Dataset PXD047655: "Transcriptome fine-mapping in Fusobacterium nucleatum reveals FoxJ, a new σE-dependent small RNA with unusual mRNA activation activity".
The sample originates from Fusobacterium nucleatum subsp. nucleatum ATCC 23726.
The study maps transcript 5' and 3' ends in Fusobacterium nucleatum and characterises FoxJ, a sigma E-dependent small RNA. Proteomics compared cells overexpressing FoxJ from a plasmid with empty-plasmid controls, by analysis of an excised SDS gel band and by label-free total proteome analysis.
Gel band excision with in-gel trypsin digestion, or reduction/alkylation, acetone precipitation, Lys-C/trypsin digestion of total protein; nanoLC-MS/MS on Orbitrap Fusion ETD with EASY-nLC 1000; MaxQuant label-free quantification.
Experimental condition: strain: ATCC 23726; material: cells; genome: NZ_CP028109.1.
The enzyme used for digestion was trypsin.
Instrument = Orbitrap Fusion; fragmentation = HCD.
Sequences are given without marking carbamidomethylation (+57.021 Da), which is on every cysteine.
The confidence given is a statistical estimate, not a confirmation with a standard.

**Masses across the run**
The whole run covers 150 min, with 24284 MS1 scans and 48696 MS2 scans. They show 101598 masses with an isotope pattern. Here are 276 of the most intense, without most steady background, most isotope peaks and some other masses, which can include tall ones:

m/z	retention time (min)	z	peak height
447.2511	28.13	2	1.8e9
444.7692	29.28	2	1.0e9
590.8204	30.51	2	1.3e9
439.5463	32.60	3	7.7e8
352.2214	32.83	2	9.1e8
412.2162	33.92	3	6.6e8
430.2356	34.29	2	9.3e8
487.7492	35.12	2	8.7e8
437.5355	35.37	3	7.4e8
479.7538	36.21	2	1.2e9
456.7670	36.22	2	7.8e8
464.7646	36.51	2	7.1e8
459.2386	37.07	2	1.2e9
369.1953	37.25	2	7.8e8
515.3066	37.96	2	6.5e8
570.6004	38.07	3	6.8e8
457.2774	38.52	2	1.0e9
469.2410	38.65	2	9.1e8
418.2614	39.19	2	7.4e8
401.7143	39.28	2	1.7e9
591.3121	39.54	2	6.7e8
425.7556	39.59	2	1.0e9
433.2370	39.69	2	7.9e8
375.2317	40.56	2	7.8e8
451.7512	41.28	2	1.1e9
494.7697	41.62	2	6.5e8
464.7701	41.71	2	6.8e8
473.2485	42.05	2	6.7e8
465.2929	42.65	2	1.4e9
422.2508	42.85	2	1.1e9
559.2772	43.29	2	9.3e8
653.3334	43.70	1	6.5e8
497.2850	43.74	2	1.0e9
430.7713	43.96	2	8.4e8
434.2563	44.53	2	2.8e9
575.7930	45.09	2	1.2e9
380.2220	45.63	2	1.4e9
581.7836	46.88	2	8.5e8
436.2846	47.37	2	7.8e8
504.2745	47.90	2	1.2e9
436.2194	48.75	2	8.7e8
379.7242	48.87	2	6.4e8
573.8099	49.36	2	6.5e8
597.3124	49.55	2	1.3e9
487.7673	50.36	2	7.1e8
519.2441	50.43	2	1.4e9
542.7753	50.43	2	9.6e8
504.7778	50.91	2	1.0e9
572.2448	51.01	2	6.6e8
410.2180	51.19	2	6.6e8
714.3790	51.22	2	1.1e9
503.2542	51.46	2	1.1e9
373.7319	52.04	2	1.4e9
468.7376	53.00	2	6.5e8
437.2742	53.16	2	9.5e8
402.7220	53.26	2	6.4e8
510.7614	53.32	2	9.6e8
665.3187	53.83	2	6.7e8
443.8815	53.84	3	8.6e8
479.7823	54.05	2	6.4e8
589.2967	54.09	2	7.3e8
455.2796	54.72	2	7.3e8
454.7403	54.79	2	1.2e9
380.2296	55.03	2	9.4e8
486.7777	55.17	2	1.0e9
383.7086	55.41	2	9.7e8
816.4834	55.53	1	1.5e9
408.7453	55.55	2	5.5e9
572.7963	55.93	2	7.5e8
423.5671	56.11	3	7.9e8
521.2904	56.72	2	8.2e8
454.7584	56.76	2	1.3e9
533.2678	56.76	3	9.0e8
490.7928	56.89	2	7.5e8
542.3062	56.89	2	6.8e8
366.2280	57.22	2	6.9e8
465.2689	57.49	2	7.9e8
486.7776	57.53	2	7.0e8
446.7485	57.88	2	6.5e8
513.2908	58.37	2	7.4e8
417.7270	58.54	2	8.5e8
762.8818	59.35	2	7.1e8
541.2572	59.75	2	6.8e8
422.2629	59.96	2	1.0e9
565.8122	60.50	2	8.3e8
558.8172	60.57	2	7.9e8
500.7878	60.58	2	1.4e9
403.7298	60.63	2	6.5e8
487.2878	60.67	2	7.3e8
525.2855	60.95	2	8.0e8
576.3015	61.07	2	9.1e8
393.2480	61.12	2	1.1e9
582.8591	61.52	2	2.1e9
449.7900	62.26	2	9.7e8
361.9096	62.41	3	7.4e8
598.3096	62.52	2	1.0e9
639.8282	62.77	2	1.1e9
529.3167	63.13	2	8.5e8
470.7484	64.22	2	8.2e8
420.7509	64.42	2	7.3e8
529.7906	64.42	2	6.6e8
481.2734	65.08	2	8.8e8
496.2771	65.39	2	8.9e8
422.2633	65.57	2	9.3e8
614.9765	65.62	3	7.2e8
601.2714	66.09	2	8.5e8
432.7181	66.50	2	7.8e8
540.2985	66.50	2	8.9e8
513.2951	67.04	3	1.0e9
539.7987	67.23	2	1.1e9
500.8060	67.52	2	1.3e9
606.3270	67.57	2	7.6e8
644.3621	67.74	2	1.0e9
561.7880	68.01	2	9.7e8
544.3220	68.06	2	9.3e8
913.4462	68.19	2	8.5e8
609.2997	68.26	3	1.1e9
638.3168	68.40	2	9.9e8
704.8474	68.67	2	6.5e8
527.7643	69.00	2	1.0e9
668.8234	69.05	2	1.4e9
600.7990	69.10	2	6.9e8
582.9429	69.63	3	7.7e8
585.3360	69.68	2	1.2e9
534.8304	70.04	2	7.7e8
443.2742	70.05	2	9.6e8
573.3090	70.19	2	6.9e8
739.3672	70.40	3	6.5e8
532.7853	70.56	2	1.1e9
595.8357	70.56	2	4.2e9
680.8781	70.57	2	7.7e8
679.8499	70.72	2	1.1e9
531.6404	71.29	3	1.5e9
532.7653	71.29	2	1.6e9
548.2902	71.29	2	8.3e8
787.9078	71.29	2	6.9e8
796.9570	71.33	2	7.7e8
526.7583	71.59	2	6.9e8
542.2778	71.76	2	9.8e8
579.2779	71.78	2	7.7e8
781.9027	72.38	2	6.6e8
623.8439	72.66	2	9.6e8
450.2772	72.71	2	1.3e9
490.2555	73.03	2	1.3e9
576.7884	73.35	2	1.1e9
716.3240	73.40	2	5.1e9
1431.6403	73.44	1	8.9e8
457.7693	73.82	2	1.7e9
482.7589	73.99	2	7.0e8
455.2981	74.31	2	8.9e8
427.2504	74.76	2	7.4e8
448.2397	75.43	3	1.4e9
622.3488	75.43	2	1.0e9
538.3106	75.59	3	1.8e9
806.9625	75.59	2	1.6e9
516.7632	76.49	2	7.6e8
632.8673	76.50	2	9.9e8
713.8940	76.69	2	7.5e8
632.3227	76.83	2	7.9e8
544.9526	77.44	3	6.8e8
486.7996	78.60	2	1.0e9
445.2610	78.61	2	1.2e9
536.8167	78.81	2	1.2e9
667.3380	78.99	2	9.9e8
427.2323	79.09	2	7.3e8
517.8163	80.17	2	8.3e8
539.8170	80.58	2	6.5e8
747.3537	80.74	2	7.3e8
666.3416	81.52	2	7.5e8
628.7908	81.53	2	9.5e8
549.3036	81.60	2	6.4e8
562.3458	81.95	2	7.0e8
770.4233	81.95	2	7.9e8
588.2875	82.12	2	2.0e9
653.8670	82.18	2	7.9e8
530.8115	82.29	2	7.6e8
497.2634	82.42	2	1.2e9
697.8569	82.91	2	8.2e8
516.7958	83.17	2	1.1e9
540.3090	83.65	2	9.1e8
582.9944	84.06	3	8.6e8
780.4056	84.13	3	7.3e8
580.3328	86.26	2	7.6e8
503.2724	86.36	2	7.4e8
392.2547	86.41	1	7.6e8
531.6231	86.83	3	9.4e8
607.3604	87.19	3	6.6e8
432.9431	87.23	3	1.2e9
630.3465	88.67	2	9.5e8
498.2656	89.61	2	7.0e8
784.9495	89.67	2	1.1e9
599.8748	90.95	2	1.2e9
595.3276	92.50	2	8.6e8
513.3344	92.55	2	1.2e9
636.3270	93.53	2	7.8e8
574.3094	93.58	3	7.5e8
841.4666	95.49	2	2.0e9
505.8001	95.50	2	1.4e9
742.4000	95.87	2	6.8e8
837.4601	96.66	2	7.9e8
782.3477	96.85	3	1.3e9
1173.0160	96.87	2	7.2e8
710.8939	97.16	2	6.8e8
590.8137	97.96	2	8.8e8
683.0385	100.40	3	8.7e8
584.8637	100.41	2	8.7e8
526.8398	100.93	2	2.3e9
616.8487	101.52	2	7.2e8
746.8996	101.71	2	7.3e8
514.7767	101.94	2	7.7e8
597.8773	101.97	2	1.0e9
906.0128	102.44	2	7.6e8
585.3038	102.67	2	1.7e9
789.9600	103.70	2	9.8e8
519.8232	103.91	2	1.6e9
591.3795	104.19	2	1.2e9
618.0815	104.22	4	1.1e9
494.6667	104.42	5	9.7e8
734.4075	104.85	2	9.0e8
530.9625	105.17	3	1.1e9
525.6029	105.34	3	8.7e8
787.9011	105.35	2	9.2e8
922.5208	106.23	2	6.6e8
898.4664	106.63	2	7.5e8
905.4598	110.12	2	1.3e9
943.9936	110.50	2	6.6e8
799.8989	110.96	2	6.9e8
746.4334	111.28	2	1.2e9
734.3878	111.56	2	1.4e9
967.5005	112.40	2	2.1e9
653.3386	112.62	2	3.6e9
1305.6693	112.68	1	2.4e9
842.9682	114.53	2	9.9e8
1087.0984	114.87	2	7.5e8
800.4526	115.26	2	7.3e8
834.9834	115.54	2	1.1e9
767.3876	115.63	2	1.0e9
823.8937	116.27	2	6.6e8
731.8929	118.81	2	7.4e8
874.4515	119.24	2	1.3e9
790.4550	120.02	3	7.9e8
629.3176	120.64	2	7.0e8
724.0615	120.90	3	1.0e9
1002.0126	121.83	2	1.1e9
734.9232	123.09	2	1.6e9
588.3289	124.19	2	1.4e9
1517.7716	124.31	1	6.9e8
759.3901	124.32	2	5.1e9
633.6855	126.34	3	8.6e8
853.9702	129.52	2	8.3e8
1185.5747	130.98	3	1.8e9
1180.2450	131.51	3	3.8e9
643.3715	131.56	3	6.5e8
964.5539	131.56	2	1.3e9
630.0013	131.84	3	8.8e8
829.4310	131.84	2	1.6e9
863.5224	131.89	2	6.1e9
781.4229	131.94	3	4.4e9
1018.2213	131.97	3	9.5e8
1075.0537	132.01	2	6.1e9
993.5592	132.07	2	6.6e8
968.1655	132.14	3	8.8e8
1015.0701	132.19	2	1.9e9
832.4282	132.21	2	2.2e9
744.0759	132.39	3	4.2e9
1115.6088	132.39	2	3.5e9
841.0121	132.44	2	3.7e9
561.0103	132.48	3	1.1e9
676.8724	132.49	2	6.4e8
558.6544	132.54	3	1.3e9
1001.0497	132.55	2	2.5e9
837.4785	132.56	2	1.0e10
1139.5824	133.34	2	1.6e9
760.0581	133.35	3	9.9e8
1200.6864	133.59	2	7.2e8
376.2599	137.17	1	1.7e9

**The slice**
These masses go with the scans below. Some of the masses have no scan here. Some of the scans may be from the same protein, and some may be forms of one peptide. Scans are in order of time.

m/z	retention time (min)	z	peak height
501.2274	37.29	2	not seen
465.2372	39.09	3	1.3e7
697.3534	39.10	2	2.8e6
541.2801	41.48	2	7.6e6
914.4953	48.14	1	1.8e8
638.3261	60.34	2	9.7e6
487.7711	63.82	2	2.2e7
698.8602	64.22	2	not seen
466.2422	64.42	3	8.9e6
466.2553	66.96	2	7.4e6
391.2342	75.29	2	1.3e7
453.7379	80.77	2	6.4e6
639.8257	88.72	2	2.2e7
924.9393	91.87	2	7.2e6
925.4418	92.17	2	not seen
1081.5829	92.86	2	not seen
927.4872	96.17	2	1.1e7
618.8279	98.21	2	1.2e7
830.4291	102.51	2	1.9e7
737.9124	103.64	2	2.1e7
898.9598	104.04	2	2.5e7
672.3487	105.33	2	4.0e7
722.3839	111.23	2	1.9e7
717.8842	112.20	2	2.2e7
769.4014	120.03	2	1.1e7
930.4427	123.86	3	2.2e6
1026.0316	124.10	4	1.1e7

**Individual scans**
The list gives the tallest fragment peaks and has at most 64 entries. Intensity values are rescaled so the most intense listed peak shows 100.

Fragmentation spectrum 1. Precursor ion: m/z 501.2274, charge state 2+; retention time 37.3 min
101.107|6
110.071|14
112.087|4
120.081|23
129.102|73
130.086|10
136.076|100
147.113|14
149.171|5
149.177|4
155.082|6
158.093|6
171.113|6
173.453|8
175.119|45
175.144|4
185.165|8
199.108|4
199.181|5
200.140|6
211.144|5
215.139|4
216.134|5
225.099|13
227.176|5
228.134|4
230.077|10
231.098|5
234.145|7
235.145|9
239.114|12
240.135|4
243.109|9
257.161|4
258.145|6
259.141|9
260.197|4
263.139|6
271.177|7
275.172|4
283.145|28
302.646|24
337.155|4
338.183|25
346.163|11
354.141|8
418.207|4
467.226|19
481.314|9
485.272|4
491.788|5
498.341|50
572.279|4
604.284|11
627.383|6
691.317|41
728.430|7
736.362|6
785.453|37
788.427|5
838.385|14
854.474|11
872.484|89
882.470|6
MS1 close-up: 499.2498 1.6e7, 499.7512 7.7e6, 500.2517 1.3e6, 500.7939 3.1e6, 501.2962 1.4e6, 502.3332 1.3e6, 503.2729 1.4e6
Matched peaks: [(110.071, "imm. H"), (112.087, "imm. R-NH3"), (120.081, "imm. F"), (136.076, "imm. Y"), (158.093, "y1-NH3"), (175.119, "y1"), (225.099, "int(SH)"), (283.145, "a2"), (302.646, "y4²⁺"), (337.155, "y5-H2O²⁺"), (338.183, "y2"), (346.163, "y5²⁺"), (354.141, "int(SHE)"), (467.226, "y3"), (604.284, "y4"), (691.317, "y5"), (838.385, "y6")]
Top hit: YFSHEYR
Est. probability: 99%
Protein: Precorrin-4 C(11)-methyltransferase (cobM, D5R9Z9)

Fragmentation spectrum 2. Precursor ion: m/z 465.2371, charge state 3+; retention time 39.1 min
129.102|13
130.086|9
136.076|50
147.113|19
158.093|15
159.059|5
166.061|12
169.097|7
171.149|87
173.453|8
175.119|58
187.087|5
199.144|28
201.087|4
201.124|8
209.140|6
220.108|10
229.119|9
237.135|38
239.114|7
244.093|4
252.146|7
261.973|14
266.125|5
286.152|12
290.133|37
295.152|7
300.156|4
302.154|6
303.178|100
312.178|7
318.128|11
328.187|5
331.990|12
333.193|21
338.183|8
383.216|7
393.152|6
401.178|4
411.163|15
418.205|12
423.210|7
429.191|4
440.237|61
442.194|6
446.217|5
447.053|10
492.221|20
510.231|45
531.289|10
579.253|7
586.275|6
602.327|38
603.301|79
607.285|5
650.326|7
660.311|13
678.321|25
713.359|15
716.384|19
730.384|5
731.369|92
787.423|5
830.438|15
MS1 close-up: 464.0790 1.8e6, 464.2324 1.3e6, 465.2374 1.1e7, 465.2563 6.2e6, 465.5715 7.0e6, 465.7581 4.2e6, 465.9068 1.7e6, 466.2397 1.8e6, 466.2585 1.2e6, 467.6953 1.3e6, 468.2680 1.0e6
Matched peaks: [(136.076, "imm. Y"), (158.093, "y1-NH3"), (169.097, "int(PA)"), (175.119, "y1"), (209.140, "a2"), (237.135, "b2"), (239.114, "int(HT)"), (266.125, "int(GAH)"), (295.152, "y2-NH3"), (302.154, "y5²⁺"), (312.178, "y2"), (338.183, "b3"), (383.216, "y3"), (411.163, "int(HTGD)"), (423.210, "y4-NH3"), (429.191, "int(YGAH)"), (440.237, "y4"), (492.221, "b5-H2O"), (510.231, "b5"), (586.275, "y5-NH3"), (603.301, "y5"), (607.285, "b6"), (650.326, "a7"), (660.311, "b7-H2O"), (678.321, "b7"), (716.384, "y6"), (787.423, "y7")]
Top hit: VHTGDPAIYGAHR
Est. probability: 99%
Protein: Precorrin-4 C(11)-methyltransferase (cobM, D5R9Z9)

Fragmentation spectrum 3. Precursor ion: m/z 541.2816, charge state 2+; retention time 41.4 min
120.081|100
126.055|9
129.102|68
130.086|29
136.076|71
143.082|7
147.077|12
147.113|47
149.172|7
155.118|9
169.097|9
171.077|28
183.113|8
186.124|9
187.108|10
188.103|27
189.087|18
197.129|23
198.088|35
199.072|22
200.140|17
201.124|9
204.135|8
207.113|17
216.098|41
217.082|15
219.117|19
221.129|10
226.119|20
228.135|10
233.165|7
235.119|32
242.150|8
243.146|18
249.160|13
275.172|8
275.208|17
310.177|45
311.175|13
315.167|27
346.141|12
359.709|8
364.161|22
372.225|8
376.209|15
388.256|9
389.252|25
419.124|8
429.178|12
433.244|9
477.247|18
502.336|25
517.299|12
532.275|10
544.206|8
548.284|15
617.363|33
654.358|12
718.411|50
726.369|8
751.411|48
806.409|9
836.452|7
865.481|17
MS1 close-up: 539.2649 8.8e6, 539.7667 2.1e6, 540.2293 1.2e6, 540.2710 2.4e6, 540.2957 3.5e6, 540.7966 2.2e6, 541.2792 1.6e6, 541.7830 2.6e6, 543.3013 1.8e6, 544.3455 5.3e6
Matched peaks: [(120.081, "imm. F"), (129.102, "y1-H2O"), (130.086, "y1-NH3"), (147.113, "y1"), (189.087, "a2"), (199.072, "b2-H2O"), (217.082, "b2"), (275.208, "y2"), (346.141, "b3-H2O"), (359.709, "y6²⁺"), (372.225, "y3-NH3"), (389.252, "y3"), (433.244, "y7²⁺"), (502.336, "y4"), (532.275, "p-H2O²⁺"), (617.363, "y5"), (718.411, "y6"), (865.481, "y7")]
Top hit: ESFTDINKK
Est. probability: 99%
Protein: DNA mismatch repair protein MutL (mutL, D5RD84)

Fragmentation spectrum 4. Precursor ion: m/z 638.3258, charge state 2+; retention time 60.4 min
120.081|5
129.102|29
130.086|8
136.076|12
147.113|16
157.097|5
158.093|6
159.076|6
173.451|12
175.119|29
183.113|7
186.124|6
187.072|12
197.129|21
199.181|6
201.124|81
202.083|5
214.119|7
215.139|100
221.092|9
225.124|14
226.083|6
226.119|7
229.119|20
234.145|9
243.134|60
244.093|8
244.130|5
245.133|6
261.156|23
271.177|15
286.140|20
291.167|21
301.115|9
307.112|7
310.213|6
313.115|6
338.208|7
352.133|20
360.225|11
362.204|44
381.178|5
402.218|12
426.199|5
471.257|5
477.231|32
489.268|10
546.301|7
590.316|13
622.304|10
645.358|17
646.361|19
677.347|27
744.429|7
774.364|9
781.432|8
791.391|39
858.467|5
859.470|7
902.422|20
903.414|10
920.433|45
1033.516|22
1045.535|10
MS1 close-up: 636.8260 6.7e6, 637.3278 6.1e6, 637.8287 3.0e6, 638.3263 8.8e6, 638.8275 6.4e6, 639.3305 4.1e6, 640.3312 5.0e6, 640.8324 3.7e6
Matched peaks: [(129.102, "y1-H2O"), (130.086, "y1-NH3"), (147.113, "y1"), (159.076, "int(DA-CO)"), (183.113, "int(SL-H2O)"), (187.072, "int(DA)"), (201.124, "int(SL)"), (202.083, "int(NS)"), (215.139, "a2"), (225.124, "b2-H2O"), (226.083, "int(EN-H2O)"), (234.145, "y2"), (243.134, "b2"), (244.093, "int(EN)"), (291.167, "y3"), (338.208, "b3-H2O"), (362.204, "y4"), (477.231, "y5"), (590.316, "y6"), (677.347, "y7"), (774.364, "y8-NH3"), (791.391, "y8"), (902.422, "y9-H2O"), (903.414, "y9-NH3"), (920.433, "y9"), (1033.516, "y10")]
Top hit: ELIENSLDAGSK
Est. probability: 99%
Protein: DNA mismatch repair protein MutL (mutL, D5RD84)
Likely also present: DLGENVGVEVNK/2 at m/z 636.83, with b2 229.119, y2 261.156, b3 286.140, y3 360.225, y4 489.268, y6 645.358, y7 744.429, y8 858.467

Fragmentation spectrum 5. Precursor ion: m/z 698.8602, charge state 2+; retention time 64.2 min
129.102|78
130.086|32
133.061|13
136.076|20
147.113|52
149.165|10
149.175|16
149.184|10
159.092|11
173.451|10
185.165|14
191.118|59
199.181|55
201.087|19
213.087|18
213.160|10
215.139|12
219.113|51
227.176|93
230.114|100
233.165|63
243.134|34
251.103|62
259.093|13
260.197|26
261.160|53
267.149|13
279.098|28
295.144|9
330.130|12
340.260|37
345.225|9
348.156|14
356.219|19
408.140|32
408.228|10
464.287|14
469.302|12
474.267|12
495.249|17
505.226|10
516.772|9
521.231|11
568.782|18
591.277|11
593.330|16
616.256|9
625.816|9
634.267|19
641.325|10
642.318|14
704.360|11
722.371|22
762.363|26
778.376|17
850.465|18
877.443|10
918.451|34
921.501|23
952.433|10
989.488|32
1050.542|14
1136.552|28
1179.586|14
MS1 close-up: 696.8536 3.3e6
Matched peaks: [(129.102, "y1-H2O"), (130.086, "y1-NH3"), (147.113, "y1"), (233.165, "a2"), (261.160, "b2"), (408.228, "b3"), (495.249, "y9²⁺"), (505.226, "y4"), (568.782, "y10²⁺"), (616.256, "y5-H2O"), (634.267, "y5"), (642.318, "y11²⁺"), (762.363, "y6"), (918.451, "y8"), (989.488, "y9"), (1136.552, "y10")]
Top hit: IFFAGVKEENDK
Est. probability: 99%
Protein: Phosphoribosylamine--glycine ligase (purD, Q8REV7)
Likely also present: FAEEAKEEGFLK/2 at m/z 699.35, with b2 219.113, y2 260.197, b3 348.156, y4 464.287, y5 593.330, y6 722.371, y7 850.465, y8 921.501, y9 1050.542, y10 1179.586

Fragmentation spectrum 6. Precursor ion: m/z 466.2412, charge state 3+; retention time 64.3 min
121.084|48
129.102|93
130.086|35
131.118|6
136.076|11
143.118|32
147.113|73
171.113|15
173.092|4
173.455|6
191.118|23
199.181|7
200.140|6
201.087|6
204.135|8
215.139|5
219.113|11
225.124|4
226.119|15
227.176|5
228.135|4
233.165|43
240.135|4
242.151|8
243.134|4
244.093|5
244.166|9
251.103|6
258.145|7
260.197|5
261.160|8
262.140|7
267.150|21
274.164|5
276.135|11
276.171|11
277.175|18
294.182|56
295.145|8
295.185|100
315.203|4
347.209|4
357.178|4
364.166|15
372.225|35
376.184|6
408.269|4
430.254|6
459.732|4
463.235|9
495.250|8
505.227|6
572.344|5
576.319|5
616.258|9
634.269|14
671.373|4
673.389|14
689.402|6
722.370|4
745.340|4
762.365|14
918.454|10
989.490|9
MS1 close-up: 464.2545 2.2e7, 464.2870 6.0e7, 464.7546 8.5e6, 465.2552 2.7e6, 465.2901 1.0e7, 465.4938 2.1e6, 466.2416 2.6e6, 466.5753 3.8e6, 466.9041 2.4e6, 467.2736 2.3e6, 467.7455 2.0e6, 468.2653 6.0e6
Same neutral mass as scan 5, in a different charge state and at about the same time. Recurring here: scan 5's b2, y1, y4, y5, y6, y8, y9 and y9²⁺.
Matched peaks: [(129.102, "y1-H2O"), (130.086, "y1-NH3"), (147.113, "y1"), (228.135, "int(AGV)"), (233.165, "a2"), (261.160, "b2"), (262.140, "y2"), (276.135, "int(FAG)"), (376.184, "y3"), (459.732, "y8²⁺"), (495.250, "y9²⁺"), (505.227, "y4"), (616.258, "y5-H2O"), (634.269, "y5"), (745.340, "y6-NH3"), (762.365, "y6"), (918.454, "y8"), (989.490, "y9")]
Top hit: IFFAGVKEENDK
Est. probability: 99%
Protein: Phosphoribosylamine--glycine ligase (purD, Q8REV7)

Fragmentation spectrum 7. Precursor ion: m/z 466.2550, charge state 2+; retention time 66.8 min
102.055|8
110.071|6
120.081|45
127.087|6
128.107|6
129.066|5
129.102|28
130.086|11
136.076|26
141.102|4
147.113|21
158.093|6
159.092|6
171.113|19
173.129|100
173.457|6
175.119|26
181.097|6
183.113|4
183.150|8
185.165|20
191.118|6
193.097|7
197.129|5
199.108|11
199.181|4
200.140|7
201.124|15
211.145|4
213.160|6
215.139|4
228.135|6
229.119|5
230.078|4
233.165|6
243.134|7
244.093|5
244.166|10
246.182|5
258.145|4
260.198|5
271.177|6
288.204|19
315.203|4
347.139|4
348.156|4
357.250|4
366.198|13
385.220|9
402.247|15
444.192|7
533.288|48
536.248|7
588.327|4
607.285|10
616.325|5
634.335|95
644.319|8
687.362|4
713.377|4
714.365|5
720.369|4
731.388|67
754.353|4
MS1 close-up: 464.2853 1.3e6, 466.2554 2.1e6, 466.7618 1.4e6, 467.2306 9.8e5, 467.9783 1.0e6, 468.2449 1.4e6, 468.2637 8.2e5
Matched peaks: [(158.093, "y1-NH3"), (171.113, "int(PT-CO)"), (173.129, "a2"), (175.119, "y1"), (181.097, "int(PT-H2O)"), (183.113, "b2-H2O"), (183.150, "int(IP-CO)"), (199.108, "int(PT)"), (200.140, "int(NL-CO)"), (201.124, "b2"), (211.145, "int(IP)"), (228.135, "int(NL)"), (271.177, "y2-NH3"), (288.204, "y2"), (347.139, "int(TMN)"), (366.198, "y6²⁺"), (385.220, "y3-NH3"), (402.247, "y3"), (444.192, "int(PTMN)"), (533.288, "y4"), (616.325, "y5-H2O"), (634.335, "y5"), (713.377, "y6-H2O"), (714.365, "y6-NH3"), (731.388, "y6")]
Top hit: SIPTMNLR
Est. probability: 99%
Protein: DNA mismatch repair protein MutL (mutL, D5RD84)

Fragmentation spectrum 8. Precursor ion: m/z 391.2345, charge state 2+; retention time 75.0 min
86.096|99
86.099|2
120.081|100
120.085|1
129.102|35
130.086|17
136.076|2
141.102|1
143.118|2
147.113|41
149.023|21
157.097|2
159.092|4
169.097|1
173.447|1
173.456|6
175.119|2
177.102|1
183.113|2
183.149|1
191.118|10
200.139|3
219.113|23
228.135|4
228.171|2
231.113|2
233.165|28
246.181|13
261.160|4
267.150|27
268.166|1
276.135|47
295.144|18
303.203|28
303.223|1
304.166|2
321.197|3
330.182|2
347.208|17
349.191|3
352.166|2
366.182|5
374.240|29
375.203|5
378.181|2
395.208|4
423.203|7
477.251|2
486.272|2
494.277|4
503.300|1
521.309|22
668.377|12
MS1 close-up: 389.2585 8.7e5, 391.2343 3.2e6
Compared with scan 6, the neutral mass is about 615.25 Da lighter. Shared peaks include scan 6's b2 and y1. Shifted by that mass: scan 6's y8 to 303.203 (y3 here), y9 to 374.240 (y4 here).
Matched peaks: [(86.096, "imm. L/I"), (120.081, "imm. F"), (129.102, "y1-H2O"), (130.086, "y1-NH3"), (147.113, "y1"), (157.097, "int(GV)"), (191.118, "int(FA-CO)"), (219.113, "int(FA)"), (228.135, "int(AGV)"), (228.171, "y2-H2O"), (233.165, "a2"), (246.181, "y2"), (261.160, "b2"), (267.150, "int(FF-CO)"), (276.135, "int(FAG)"), (295.144, "int(FF)"), (303.203, "y3"), (366.182, "int(FFA)"), (374.240, "y4"), (375.203, "int(FAGV)"), (423.203, "int(FFAG)"), (521.309, "y5"), (668.377, "y6")]
Top hit: IFFAGVK
Est. probability: 99%
Protein: Phosphoribosylamine--glycine ligase (purD, Q8REV7)

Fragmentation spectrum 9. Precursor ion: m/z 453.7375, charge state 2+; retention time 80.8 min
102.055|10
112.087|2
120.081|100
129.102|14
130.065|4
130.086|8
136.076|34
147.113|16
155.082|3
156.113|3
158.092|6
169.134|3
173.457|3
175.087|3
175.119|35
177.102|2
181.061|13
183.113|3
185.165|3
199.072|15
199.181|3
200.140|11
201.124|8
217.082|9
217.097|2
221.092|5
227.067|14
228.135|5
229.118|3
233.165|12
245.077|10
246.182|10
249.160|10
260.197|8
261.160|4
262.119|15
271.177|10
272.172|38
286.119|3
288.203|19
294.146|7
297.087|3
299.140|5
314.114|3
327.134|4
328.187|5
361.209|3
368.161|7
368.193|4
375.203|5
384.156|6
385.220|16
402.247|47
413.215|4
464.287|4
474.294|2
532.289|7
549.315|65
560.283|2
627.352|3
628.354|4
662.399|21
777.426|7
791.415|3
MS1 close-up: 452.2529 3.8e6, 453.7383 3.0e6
Matched peaks: [(102.055, "a1"), (112.087, "imm. R-NH3"), (120.081, "imm. F"), (158.092, "y1-NH3"), (175.119, "y1"), (200.140, "int(NI-CO)"), (201.124, "int(DL-CO)"), (217.082, "a2"), (227.067, "b2-H2O"), (228.135, "int(NI)"), (229.118, "int(DL)"), (233.165, "int(LF-CO)"), (245.077, "b2"), (261.160, "int(LF)"), (262.119, "int(FN)"), (271.177, "y2-NH3"), (288.203, "y2"), (375.203, "int(LFN)"), (385.220, "y3-NH3"), (402.247, "y3"), (532.289, "y4-NH3"), (549.315, "y4"), (662.399, "y5"), (777.426, "y6")]
Top hit: EDLFNIR
Est. probability: 99%
Protein: DNA mismatch repair protein MutL (mutL, D5RD84)

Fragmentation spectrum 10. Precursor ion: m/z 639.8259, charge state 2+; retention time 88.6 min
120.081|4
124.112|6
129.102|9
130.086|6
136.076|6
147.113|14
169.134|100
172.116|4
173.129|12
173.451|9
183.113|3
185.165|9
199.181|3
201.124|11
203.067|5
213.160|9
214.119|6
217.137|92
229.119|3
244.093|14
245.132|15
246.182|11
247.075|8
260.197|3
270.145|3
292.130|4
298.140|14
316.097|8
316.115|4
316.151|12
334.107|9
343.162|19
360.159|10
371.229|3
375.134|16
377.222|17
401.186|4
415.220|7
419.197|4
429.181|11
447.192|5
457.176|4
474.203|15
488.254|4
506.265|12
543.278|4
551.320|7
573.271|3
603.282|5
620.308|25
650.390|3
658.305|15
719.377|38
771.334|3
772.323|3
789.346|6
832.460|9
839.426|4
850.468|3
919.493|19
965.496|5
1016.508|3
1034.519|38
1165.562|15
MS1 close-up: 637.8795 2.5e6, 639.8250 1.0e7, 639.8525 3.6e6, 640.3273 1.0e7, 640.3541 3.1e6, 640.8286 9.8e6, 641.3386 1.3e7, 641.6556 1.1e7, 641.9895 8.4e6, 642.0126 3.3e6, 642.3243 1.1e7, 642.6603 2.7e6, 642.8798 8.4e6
Matched peaks: [(129.102, "y1-H2O"), (130.086, "y1-NH3"), (147.113, "y1"), (173.129, "int(SI-CO)"), (183.113, "int(SI-H2O)"), (185.165, "int(IV-CO)"), (201.124, "int(SI)"), (203.067, "int(DS)"), (213.160, "int(IV)"), (214.119, "int(VN)"), (217.137, "a2"), (244.093, "int(NE)"), (245.132, "b2"), (246.182, "y2"), (247.075, "int(MD)"), (298.140, "int(DSI-H2O)"), (316.097, "int(MDS-H2O)"), (316.151, "int(DSI)"), (334.107, "int(MDS)"), (343.162, "int(VNE)"), (360.159, "b3"), (375.134, "int(NEM)"), (377.222, "y3"), (415.220, "int(DSIV)"), (419.197, "a4"), (429.181, "b4-H2O"), (447.192, "b4"), (474.203, "int(VNEM)"), (488.254, "y4-H2O"), (506.265, "y4"), (603.282, "y5-NH3"), (620.308, "y5"), (719.377, "y6"), (832.460, "y7"), (919.493, "y8"), (1016.508, "y9-H2O"), (1034.519, "y9"), (1165.562, "y10")]
Top hit: IMDSIVNEMVK
Est. probability: 99%
Protein: Uncharacterized protein (HMPREF0397_1477, D5RE42)

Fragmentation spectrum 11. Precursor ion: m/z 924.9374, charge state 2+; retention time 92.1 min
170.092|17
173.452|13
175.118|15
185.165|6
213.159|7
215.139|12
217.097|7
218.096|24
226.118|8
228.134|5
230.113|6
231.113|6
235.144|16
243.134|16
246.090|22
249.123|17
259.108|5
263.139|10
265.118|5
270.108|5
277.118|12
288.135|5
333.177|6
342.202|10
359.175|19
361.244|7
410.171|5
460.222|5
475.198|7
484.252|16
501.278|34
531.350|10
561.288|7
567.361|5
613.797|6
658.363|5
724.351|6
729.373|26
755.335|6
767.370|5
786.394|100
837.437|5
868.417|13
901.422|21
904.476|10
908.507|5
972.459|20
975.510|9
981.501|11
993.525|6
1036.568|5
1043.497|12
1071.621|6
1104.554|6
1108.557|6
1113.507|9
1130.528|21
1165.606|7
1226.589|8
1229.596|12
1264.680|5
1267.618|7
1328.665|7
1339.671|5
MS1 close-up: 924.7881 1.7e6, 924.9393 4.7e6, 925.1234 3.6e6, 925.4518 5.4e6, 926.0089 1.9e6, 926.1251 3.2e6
Matched peaks: [(249.123, "a2"), (259.108, "b2-H2O"), (277.118, "b2"), (361.244, "y3"), (531.350, "y5"), (904.476, "y9"), (975.510, "y10"), (1104.554, "y11"), (1267.618, "y12")]
Top hit: EFFSAYEAGNSDGLTIK
Est. probability: 90%
Protein: Uncharacterized protein (HMPREF0397_1477, D5RE42)
Likely also present: ELVLEVEQHLGNNVVR/2 at m/z 924.50, with y1 175.118, b2 243.134, b3 342.202, y6 658.363, y8 908.507, y9 1036.568, y10 1165.606, y11 1264.680

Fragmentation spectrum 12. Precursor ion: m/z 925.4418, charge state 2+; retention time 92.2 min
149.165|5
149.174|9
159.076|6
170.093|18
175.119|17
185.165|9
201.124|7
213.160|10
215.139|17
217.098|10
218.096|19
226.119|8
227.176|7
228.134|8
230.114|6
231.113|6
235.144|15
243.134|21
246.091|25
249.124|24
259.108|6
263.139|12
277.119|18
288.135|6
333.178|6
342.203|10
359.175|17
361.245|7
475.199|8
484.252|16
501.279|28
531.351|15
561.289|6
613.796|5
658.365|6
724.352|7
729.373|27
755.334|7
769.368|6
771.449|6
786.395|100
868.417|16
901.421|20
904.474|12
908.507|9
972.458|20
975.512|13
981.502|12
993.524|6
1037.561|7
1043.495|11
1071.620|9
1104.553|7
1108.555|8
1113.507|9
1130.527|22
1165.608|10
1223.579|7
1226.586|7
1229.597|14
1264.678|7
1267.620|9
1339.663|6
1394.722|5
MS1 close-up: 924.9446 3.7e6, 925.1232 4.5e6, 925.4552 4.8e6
Matched peaks: [(249.124, "a2"), (259.108, "b2-H2O"), (277.119, "b2"), (361.245, "y3"), (531.351, "y5"), (904.474, "y9"), (975.512, "y10"), (1104.553, "y11"), (1267.620, "y12")]
Top hit: EFFSAYEAGNSDGLTIK selected as M+1
Est. probability: 90%
Protein: Uncharacterized protein (HMPREF0397_1477, D5RE42)

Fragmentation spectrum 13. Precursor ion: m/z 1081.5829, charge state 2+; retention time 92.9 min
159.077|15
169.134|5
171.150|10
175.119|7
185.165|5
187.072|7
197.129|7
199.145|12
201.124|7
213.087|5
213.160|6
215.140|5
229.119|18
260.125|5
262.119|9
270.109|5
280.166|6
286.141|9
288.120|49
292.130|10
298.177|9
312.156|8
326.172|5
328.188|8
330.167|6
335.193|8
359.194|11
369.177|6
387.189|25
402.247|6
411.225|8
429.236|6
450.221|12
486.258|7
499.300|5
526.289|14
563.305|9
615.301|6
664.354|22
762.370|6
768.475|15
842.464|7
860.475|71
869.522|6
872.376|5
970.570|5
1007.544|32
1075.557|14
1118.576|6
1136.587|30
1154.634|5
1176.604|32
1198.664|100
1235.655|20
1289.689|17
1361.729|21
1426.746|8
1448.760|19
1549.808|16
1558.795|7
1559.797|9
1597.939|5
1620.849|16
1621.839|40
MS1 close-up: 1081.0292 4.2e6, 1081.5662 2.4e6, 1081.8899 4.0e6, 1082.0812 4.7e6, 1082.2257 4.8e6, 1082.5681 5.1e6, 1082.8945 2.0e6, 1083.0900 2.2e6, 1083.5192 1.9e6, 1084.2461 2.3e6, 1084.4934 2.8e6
Matched peaks: [(171.150, "a2"), (175.119, "y1"), (199.145, "b2"), (260.125, "int(ATS)"), (280.166, "int(TPV-H2O)"), (298.177, "int(TPV)"), (312.156, "int(VET-H2O)"), (328.188, "b3"), (330.167, "int(VET)"), (402.247, "y3"), (411.225, "b4-H2O"), (429.236, "b4"), (768.475, "y7"), (869.522, "y8"), (970.570, "y9"), (1198.664, "y11"), (1361.729, "y12"), (1448.760, "y13"), (1549.808, "y14"), (1620.849, "y15")]
Top hit: VVETLATSYPMTTPVAVVQR
Est. probability: 99%
Protein: Precorrin-4 C(11)-methyltransferase (cobM, D5R9Z9)

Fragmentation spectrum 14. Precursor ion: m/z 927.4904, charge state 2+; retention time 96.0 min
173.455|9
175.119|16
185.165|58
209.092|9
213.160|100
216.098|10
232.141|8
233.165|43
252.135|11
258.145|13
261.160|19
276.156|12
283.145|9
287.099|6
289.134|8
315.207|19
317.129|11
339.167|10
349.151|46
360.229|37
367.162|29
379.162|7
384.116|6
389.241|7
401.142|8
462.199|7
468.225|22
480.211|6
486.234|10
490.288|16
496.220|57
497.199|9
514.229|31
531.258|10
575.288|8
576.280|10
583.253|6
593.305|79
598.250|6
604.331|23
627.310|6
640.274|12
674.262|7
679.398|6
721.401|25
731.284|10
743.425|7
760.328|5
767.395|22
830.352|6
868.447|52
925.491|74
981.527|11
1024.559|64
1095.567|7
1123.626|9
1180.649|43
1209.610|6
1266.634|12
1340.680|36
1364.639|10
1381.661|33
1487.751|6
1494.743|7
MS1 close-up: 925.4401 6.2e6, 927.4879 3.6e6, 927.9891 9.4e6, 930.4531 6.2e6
Matched peaks: [(185.165, "a2"), (213.160, "b2"), (258.145, "y2-H2O"), (276.156, "y2"), (287.099, "int(N[+0.9840]GN)"), (360.229, "b3"), (379.162, "int(TYN)"), (389.241, "y3"), (401.142, "int(N[+0.9840]GNN)"), (480.211, "int(TYNT)"), (490.288, "y4"), (604.331, "y5"), (767.395, "y6"), (868.447, "y7"), (981.527, "y8"), (1095.567, "y9"), (1209.610, "y10"), (1266.634, "y11"), (1364.639, "y12-NH3"), (1381.661, "y12"), (1494.743, "y13")]
Top hit: VLFIN[+0.9840]GNNITYNTIEK
Est. probability: 90%
Protein: Uncharacterized protein (HMPREF0397_1477, D5RE42)

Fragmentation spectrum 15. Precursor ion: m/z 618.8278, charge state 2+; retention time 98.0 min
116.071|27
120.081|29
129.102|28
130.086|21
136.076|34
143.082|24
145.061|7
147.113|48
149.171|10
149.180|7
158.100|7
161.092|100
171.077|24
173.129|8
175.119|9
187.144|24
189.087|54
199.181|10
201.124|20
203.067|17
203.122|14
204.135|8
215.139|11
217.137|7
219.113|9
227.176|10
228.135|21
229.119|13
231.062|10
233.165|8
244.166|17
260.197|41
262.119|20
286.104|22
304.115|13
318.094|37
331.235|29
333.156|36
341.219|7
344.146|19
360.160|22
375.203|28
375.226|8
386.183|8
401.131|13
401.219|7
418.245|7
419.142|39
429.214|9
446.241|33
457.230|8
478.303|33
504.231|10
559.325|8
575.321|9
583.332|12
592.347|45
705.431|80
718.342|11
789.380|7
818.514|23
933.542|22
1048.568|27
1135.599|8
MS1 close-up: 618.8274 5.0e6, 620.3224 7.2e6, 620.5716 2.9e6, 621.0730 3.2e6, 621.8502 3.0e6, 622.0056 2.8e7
Matched peaks: [(120.081, "imm. F"), (129.102, "y1-H2O"), (130.086, "y1-NH3"), (147.113, "y1"), (161.092, "a2"), (171.077, "b2-H2O"), (189.087, "b2"), (199.181, "int(IL-CO)"), (201.124, "int(DI-CO)"), (203.067, "int(SD)"), (219.113, "int(FA)"), (227.176, "int(IL)"), (228.135, "int(LN)"), (229.119, "int(DI)"), (231.062, "int(DD)"), (260.197, "y2"), (262.119, "int(NF)"), (286.104, "b3-H2O"), (304.115, "b3"), (318.094, "int(SDD)"), (331.235, "y3"), (333.156, "int(NFA)"), (341.219, "int(ILN)"), (344.146, "int(DDI)"), (375.203, "int(LNF)"), (401.131, "b4-H2O"), (419.142, "b4"), (446.241, "int(LNFA)"), (457.230, "int(DDIL)"), (478.303, "y4"), (575.321, "y5-NH3"), (592.347, "y5"), (705.431, "y6"), (818.514, "y7"), (933.542, "y8"), (1048.568, "y9"), (1135.599, "y10")]
Top hit: TSDDILNFAIK
Est. probability: 70%
Alternatives: TSDDILNFALK, 25%
I/L variants: identical fragment masses.
Protein: Phosphoribosylamine--glycine ligase (purD, Q8REV7)

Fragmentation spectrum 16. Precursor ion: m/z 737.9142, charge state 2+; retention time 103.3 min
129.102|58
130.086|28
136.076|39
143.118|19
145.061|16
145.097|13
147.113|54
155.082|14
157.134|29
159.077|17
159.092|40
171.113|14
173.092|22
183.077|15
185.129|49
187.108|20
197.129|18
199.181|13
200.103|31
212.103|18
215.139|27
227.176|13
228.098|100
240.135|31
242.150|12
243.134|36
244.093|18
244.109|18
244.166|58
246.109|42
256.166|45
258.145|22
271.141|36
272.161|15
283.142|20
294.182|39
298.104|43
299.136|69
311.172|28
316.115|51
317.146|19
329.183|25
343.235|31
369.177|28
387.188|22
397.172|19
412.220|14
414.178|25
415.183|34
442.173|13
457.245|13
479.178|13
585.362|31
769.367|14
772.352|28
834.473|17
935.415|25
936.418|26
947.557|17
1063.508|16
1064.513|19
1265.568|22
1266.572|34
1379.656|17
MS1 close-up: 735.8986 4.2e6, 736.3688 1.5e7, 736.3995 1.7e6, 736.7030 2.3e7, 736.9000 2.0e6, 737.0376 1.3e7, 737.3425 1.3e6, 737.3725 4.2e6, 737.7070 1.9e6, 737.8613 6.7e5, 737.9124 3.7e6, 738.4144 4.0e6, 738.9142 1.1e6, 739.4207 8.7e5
Matched peaks: [(129.102, "y1-H2O"), (130.086, "y1-NH3"), (136.076, "imm. Y"), (147.113, "y1"), (173.092, "a2"), (183.077, "b2-H2O"), (240.135, "int(GSL-H2O)"), (244.166, "y2"), (258.145, "int(GSL)"), (298.104, "b3-H2O"), (316.115, "b3"), (329.183, "int(AGSL)"), (343.235, "y3"), (387.188, "a4"), (397.172, "b4-H2O"), (415.183, "b4"), (834.473, "y8"), (947.557, "y9")]
Top hit: EADVIIYAGSLVPK
Est. probability: 99%
Protein: Precorrin-4 C(11)-methyltransferase (cobM, D5R9Z9)
Likely also present: SGTALAAVSALSDKYGEEYFK/3 at m/z 736.37, with b2 145.061, b3 246.109, y2 294.182, b4 317.146, y3 457.245, y6 772.352, y7 935.415, y8 1063.508, y10 1265.568

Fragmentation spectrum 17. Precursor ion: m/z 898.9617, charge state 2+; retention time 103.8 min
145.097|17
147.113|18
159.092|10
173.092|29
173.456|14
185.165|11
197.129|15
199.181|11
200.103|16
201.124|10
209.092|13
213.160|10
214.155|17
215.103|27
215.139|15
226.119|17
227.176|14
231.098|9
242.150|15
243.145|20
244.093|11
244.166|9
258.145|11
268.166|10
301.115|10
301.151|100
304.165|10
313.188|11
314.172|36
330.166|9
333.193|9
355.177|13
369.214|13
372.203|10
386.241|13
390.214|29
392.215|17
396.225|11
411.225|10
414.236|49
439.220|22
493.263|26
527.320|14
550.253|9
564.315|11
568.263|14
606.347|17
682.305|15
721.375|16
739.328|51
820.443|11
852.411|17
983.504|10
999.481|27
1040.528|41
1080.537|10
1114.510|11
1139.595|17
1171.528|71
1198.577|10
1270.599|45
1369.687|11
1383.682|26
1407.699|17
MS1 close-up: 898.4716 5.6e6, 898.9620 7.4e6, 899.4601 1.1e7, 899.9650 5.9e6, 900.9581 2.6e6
Matched peaks: [(145.097, "a2"), (147.113, "y1"), (173.092, "b2"), (185.165, "int(LV-CO)"), (199.181, "int(IL-CO)"), (200.103, "int(AQ)"), (213.160, "int(LV)"), (214.155, "int(QI-CO)"), (227.176, "int(IL)"), (242.150, "int(QI)"), (244.093, "int(NE)"), (258.145, "y2-H2O"), (301.115, "int(GNE)"), (301.151, "b3"), (313.188, "int(AQI)"), (386.241, "a4"), (396.225, "b4-H2O"), (414.236, "b4"), (439.220, "y3"), (527.320, "b5"), (550.253, "y4-H2O"), (568.263, "y4"), (682.305, "y5"), (739.328, "y6"), (852.411, "y7"), (999.481, "y8"), (1114.510, "y9"), (1171.528, "y10"), (1270.599, "y11"), (1383.682, "y12")]
Top hit: TAQILVGDFLGNEYEK
Est. probability: 99%
Protein: Precorrin-4 C(11)-methyltransferase (cobM, D5R9Z9)
Likely also present: VDVLTEVGYVDITGTSK/2 at m/z 898.47, with b2 215.103, b3 314.172, y4 392.215, y5 493.263, y6 606.347, y7 721.375, y8 820.443, y9 983.504, y10 1040.528, y11 1139.595, y13 1369.687

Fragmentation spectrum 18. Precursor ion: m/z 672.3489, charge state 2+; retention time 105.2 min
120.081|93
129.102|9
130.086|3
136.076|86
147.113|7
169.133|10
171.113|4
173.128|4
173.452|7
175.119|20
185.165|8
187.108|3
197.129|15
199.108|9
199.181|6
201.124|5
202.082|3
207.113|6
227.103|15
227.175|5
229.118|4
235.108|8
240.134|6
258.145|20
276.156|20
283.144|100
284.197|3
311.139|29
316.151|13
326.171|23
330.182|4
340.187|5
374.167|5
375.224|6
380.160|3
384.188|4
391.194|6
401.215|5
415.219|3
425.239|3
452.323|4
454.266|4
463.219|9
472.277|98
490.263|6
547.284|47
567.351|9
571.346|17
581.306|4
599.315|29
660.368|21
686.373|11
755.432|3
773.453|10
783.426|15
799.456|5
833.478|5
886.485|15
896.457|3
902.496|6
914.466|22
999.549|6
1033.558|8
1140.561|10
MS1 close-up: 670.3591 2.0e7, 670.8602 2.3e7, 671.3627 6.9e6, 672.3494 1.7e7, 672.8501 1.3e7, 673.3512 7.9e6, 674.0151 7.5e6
Matched peaks: [(120.081, "imm. F"), (129.102, "y1-H2O"), (130.086, "y1-NH3"), (136.076, "imm. Y"), (147.113, "y1"), (169.133, "int(VP-CO)"), (173.128, "int(SI-CO)"), (197.129, "int(VP)"), (201.124, "int(SI)"), (207.113, "int(FS-CO)"), (229.118, "int(ID)"), (235.108, "int(FS)"), (258.145, "y2-H2O"), (276.156, "y2"), (283.144, "a2"), (311.139, "b2"), (316.151, "int(SID)"), (326.171, "int(PVE)"), (375.224, "y3"), (415.219, "int(SIDV)"), (425.239, "int(IDVP)"), (454.266, "y4-H2O"), (463.219, "int(FSID)"), (472.277, "y4"), (571.346, "y5"), (686.373, "y6"), (799.456, "y7"), (886.485, "y8"), (1033.558, "y9")]
Top hit: FYFSIDVPVEK
Est. probability: 99%
Protein: Uncharacterized protein (HMPREF0397_1477, D5RE42)

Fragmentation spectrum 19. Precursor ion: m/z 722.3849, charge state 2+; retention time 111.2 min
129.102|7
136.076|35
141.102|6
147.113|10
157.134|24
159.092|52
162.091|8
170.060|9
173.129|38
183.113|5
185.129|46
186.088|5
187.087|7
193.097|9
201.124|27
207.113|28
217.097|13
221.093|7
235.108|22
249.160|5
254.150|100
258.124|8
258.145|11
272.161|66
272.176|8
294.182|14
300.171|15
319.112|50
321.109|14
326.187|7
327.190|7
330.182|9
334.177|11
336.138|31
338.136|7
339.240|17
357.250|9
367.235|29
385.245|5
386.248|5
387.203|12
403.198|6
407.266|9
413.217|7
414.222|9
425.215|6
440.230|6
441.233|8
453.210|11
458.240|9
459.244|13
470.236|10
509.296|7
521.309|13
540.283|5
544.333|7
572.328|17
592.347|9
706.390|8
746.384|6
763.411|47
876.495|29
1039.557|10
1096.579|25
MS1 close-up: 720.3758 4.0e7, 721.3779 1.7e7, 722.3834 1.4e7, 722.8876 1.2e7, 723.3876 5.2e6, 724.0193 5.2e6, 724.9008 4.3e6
Matched peaks: [(129.102, "y1-H2O"), (136.076, "imm. Y"), (147.113, "y1"), (207.113, "a2"), (217.097, "b2-H2O"), (235.108, "b2"), (258.145, "int(SLG)"), (294.182, "y2"), (330.182, "b3-H2O"), (334.177, "int(LGY)"), (387.203, "b4-H2O"), (407.266, "y3"), (413.217, "int(NANL)"), (521.309, "y4"), (540.283, "y10-NH3²⁺"), (592.347, "y5"), (706.390, "y6"), (746.384, "y7-NH3"), (763.411, "y7"), (876.495, "y8"), (1039.557, "y9"), (1096.579, "y10")]
Top hit: FSLGYLGNANLFK
Est. probability: 99%
Protein: DNA mismatch repair protein MutL (mutL, D5RD84)

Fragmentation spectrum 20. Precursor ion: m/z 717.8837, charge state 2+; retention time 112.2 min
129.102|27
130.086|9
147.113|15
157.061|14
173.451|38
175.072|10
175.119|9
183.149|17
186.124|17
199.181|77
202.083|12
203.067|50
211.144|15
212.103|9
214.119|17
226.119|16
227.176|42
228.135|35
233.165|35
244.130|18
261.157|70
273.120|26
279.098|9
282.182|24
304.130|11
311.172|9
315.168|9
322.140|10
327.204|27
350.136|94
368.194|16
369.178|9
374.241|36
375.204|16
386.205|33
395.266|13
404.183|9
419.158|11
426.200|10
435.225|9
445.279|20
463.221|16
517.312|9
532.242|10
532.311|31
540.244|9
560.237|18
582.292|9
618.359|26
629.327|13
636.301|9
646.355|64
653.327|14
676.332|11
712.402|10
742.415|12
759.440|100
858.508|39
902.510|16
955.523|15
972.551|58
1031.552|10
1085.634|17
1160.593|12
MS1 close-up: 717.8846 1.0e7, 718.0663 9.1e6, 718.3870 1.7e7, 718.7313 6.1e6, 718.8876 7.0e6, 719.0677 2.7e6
Matched peaks: [(129.102, "y1-H2O"), (130.086, "y1-NH3"), (147.113, "y1"), (175.072, "a2"), (186.124, "int(NV-CO)"), (202.083, "int(NS)"), (203.067, "b2"), (214.119, "int(NV)"), (228.135, "int(LN)"), (244.130, "y2-NH3"), (261.157, "y2"), (273.120, "int(NSA)"), (315.168, "y6-NH3²⁺"), (322.140, "a3"), (327.204, "int(LNV)"), (350.136, "b3"), (374.241, "y3"), (375.204, "int(FLN)"), (386.205, "int(INSA)"), (435.225, "a4"), (445.279, "y4"), (463.221, "b4"), (532.311, "y5"), (560.237, "b5-NH3"), (629.327, "y6-NH3"), (646.355, "y6"), (676.332, "b6"), (742.415, "y7-NH3"), (759.440, "y7"), (858.508, "y8"), (955.523, "y9-NH3"), (972.551, "y9"), (1085.634, "y10")]
Top hit: SDFLNVINSALNK
Est. probability: 99%
Protein: Phosphoribosylamine--glycine ligase (purD, Q8REV7)

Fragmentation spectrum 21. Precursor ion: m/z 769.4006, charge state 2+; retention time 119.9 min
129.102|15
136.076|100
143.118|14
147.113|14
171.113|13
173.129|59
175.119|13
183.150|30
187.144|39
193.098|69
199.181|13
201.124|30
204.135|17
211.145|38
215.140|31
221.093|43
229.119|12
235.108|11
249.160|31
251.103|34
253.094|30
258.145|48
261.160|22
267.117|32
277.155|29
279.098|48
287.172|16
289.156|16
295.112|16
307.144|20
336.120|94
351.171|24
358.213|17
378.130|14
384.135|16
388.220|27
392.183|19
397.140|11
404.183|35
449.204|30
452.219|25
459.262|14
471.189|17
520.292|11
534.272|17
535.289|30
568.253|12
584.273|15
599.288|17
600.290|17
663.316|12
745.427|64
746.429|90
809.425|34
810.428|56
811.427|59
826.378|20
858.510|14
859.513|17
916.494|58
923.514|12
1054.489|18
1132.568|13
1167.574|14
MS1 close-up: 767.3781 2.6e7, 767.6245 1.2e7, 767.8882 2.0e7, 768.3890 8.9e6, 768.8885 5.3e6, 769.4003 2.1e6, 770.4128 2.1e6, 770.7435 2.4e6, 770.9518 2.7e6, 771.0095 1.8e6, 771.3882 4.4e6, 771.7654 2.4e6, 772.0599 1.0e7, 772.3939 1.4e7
Matched peaks: [(129.102, "y1-H2O"), (136.076, "imm. Y"), (147.113, "y1"), (173.129, "a2"), (201.124, "b2"), (258.145, "b3"), (307.144, "y2"), (534.272, "y4"), (663.316, "y5"), (826.378, "y6"), (1054.489, "y8"), (1167.574, "y9")]
Top hit: SIGLLDIYENLCK
Est. probability: 99%
Protein: Site-specific tyrosine recombinase XerD (xerD, D5RCM9)

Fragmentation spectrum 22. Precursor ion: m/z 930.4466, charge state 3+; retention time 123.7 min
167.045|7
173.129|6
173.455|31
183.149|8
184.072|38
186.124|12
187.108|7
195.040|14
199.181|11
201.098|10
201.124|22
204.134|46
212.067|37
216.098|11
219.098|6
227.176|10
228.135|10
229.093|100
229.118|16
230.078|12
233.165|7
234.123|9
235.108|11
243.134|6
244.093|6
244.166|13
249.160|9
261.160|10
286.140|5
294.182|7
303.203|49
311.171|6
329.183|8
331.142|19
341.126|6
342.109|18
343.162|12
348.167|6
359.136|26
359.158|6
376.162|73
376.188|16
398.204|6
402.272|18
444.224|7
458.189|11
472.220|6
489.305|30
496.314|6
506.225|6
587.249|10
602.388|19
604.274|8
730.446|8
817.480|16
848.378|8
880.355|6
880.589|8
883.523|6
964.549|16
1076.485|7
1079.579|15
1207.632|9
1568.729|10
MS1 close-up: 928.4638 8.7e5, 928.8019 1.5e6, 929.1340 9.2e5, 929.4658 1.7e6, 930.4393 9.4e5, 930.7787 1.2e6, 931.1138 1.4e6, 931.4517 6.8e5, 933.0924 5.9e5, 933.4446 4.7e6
Matched peaks: [(173.129, "int(LS-CO)"), (186.124, "y2-H2O"), (187.108, "y2-NH3"), (201.098, "a2"), (201.124, "int(LS)"), (204.134, "y2"), (212.067, "b2-NH3"), (216.098, "int(SQ)"), (228.135, "int(IN)"), (229.093, "b2"), (229.118, "int(LD)"), (230.078, "int(ND)"), (233.165, "int(FL-CO)"), (235.108, "int(FS)"), (244.093, "int(QD)"), (261.160, "int(FL)"), (303.203, "y3"), (311.171, "int(SQL-H2O)"), (329.183, "int(SQL)"), (343.162, "int(DIN)"), (348.167, "a3"), (359.136, "b3-NH3"), (359.158, "int(KDD)"), (376.162, "b3"), (376.188, "int(FLD)"), (402.272, "y4"), (458.189, "int(DIND)"), (472.220, "b4-NH3"), (489.305, "y5"), (506.225, "int(DFKD)"), (587.249, "b5-NH3"), (602.388, "y6"), (604.274, "b5"), (730.446, "y7"), (817.480, "y8"), (964.549, "y9"), (1079.579, "y10"), (1207.632, "y11"), (1568.729, "y14")]
Top hit: NNFLDINDFKDDMQDFSQLSVVGK
Est. probability: 99%
Protein: DNA mismatch repair protein MutL (mutL, D5RD84)

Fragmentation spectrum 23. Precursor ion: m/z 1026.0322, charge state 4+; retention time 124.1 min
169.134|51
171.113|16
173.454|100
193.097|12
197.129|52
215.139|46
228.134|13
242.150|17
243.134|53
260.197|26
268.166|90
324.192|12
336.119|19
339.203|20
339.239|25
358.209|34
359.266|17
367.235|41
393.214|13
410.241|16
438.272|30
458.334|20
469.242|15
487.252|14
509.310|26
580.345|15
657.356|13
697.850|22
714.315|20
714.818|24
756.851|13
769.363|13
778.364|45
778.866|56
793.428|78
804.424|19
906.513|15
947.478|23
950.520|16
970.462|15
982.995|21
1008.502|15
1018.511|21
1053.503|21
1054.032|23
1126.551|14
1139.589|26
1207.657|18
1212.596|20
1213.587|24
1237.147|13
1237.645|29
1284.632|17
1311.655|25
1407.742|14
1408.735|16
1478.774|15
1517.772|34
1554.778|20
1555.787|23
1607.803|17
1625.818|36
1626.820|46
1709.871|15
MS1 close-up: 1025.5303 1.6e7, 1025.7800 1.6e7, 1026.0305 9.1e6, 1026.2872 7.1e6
Matched peaks: none made
Top hit: no reliable match

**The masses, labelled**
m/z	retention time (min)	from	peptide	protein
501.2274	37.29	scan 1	YFSHEYR	cobM
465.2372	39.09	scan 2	VHTGDPAIYGAHR	cobM
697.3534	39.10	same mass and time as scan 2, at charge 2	VHTGDPAIYGAHR	cobM
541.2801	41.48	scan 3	ESFTDINKK	mutL
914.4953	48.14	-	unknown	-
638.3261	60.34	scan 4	ELIENSLDAGSK	mutL
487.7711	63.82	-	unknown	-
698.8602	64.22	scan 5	IFFAGVKEENDK	purD
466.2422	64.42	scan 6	IFFAGVKEENDK	purD
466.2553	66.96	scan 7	SIPTMNLR	mutL
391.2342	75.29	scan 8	IFFAGVK	purD
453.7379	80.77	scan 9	EDLFNIR	mutL
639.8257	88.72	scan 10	IMDSIVNEMVK	Uncharacterized protein (D5RE42)
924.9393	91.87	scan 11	EFFSAYEAGNSDGLTIK	Uncharacterized protein (D5RE42)
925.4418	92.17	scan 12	EFFSAYEAGNSDGLTIK selected as M+1	Uncharacterized protein (D5RE42)
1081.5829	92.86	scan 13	VVETLATSYPMTTPVAVVQR	cobM
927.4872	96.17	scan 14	VLFIN[+0.9840]GNNITYNTIEK	Uncharacterized protein (D5RE42)
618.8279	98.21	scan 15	TSDDILNFAIK (I or L uncertain)	purD
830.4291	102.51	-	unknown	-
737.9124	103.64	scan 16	EADVIIYAGSLVPK	cobM
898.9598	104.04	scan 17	TAQILVGDFLGNEYEK	cobM
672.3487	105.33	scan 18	FYFSIDVPVEK	Uncharacterized protein (D5RE42)
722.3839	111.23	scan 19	FSLGYLGNANLFK	mutL
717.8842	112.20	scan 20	SDFLNVINSALNK	purD
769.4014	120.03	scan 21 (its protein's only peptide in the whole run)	SIGLLDIYENLCK	xerD (rests on one peptide)
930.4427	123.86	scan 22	NNFLDINDFKDDMQDFSQLSVVGK	mutL
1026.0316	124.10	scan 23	unknown	-

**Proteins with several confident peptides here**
- Scans 1, 2, 13, 16 and 17: 5 peptides of Precorrin-4 C(11)-methyltransferase (cobM, D5R9Z9). These scans cover residues 31-44, 84-96, 177-196, 224-239 and 246-252 of its 257 residues.
- Scans 3, 4, 7, 9, 19 and 22: 6 peptides of DNA mismatch repair protein MutL (mutL, D5RD84). These scans cover residues 30-41, 84-90, 222-234, 339-362, 378-386 and 546-553 of its 637 residues.
- Scans 5, 6, 8, 15 and 20: 4 peptides of Phosphoribosylamine--glycine ligase (purD, Q8REV7). These scans cover residues 50-60, 302-314 and 363-374 of its 426 residues.
- Scans 10, 11, 12, 14 and 18: 4 peptides of Uncharacterized protein (HMPREF0397_1477, D5RE42). These scans cover residues 35-45, 69-85, 152-167 and 208-218 of its 224 residues.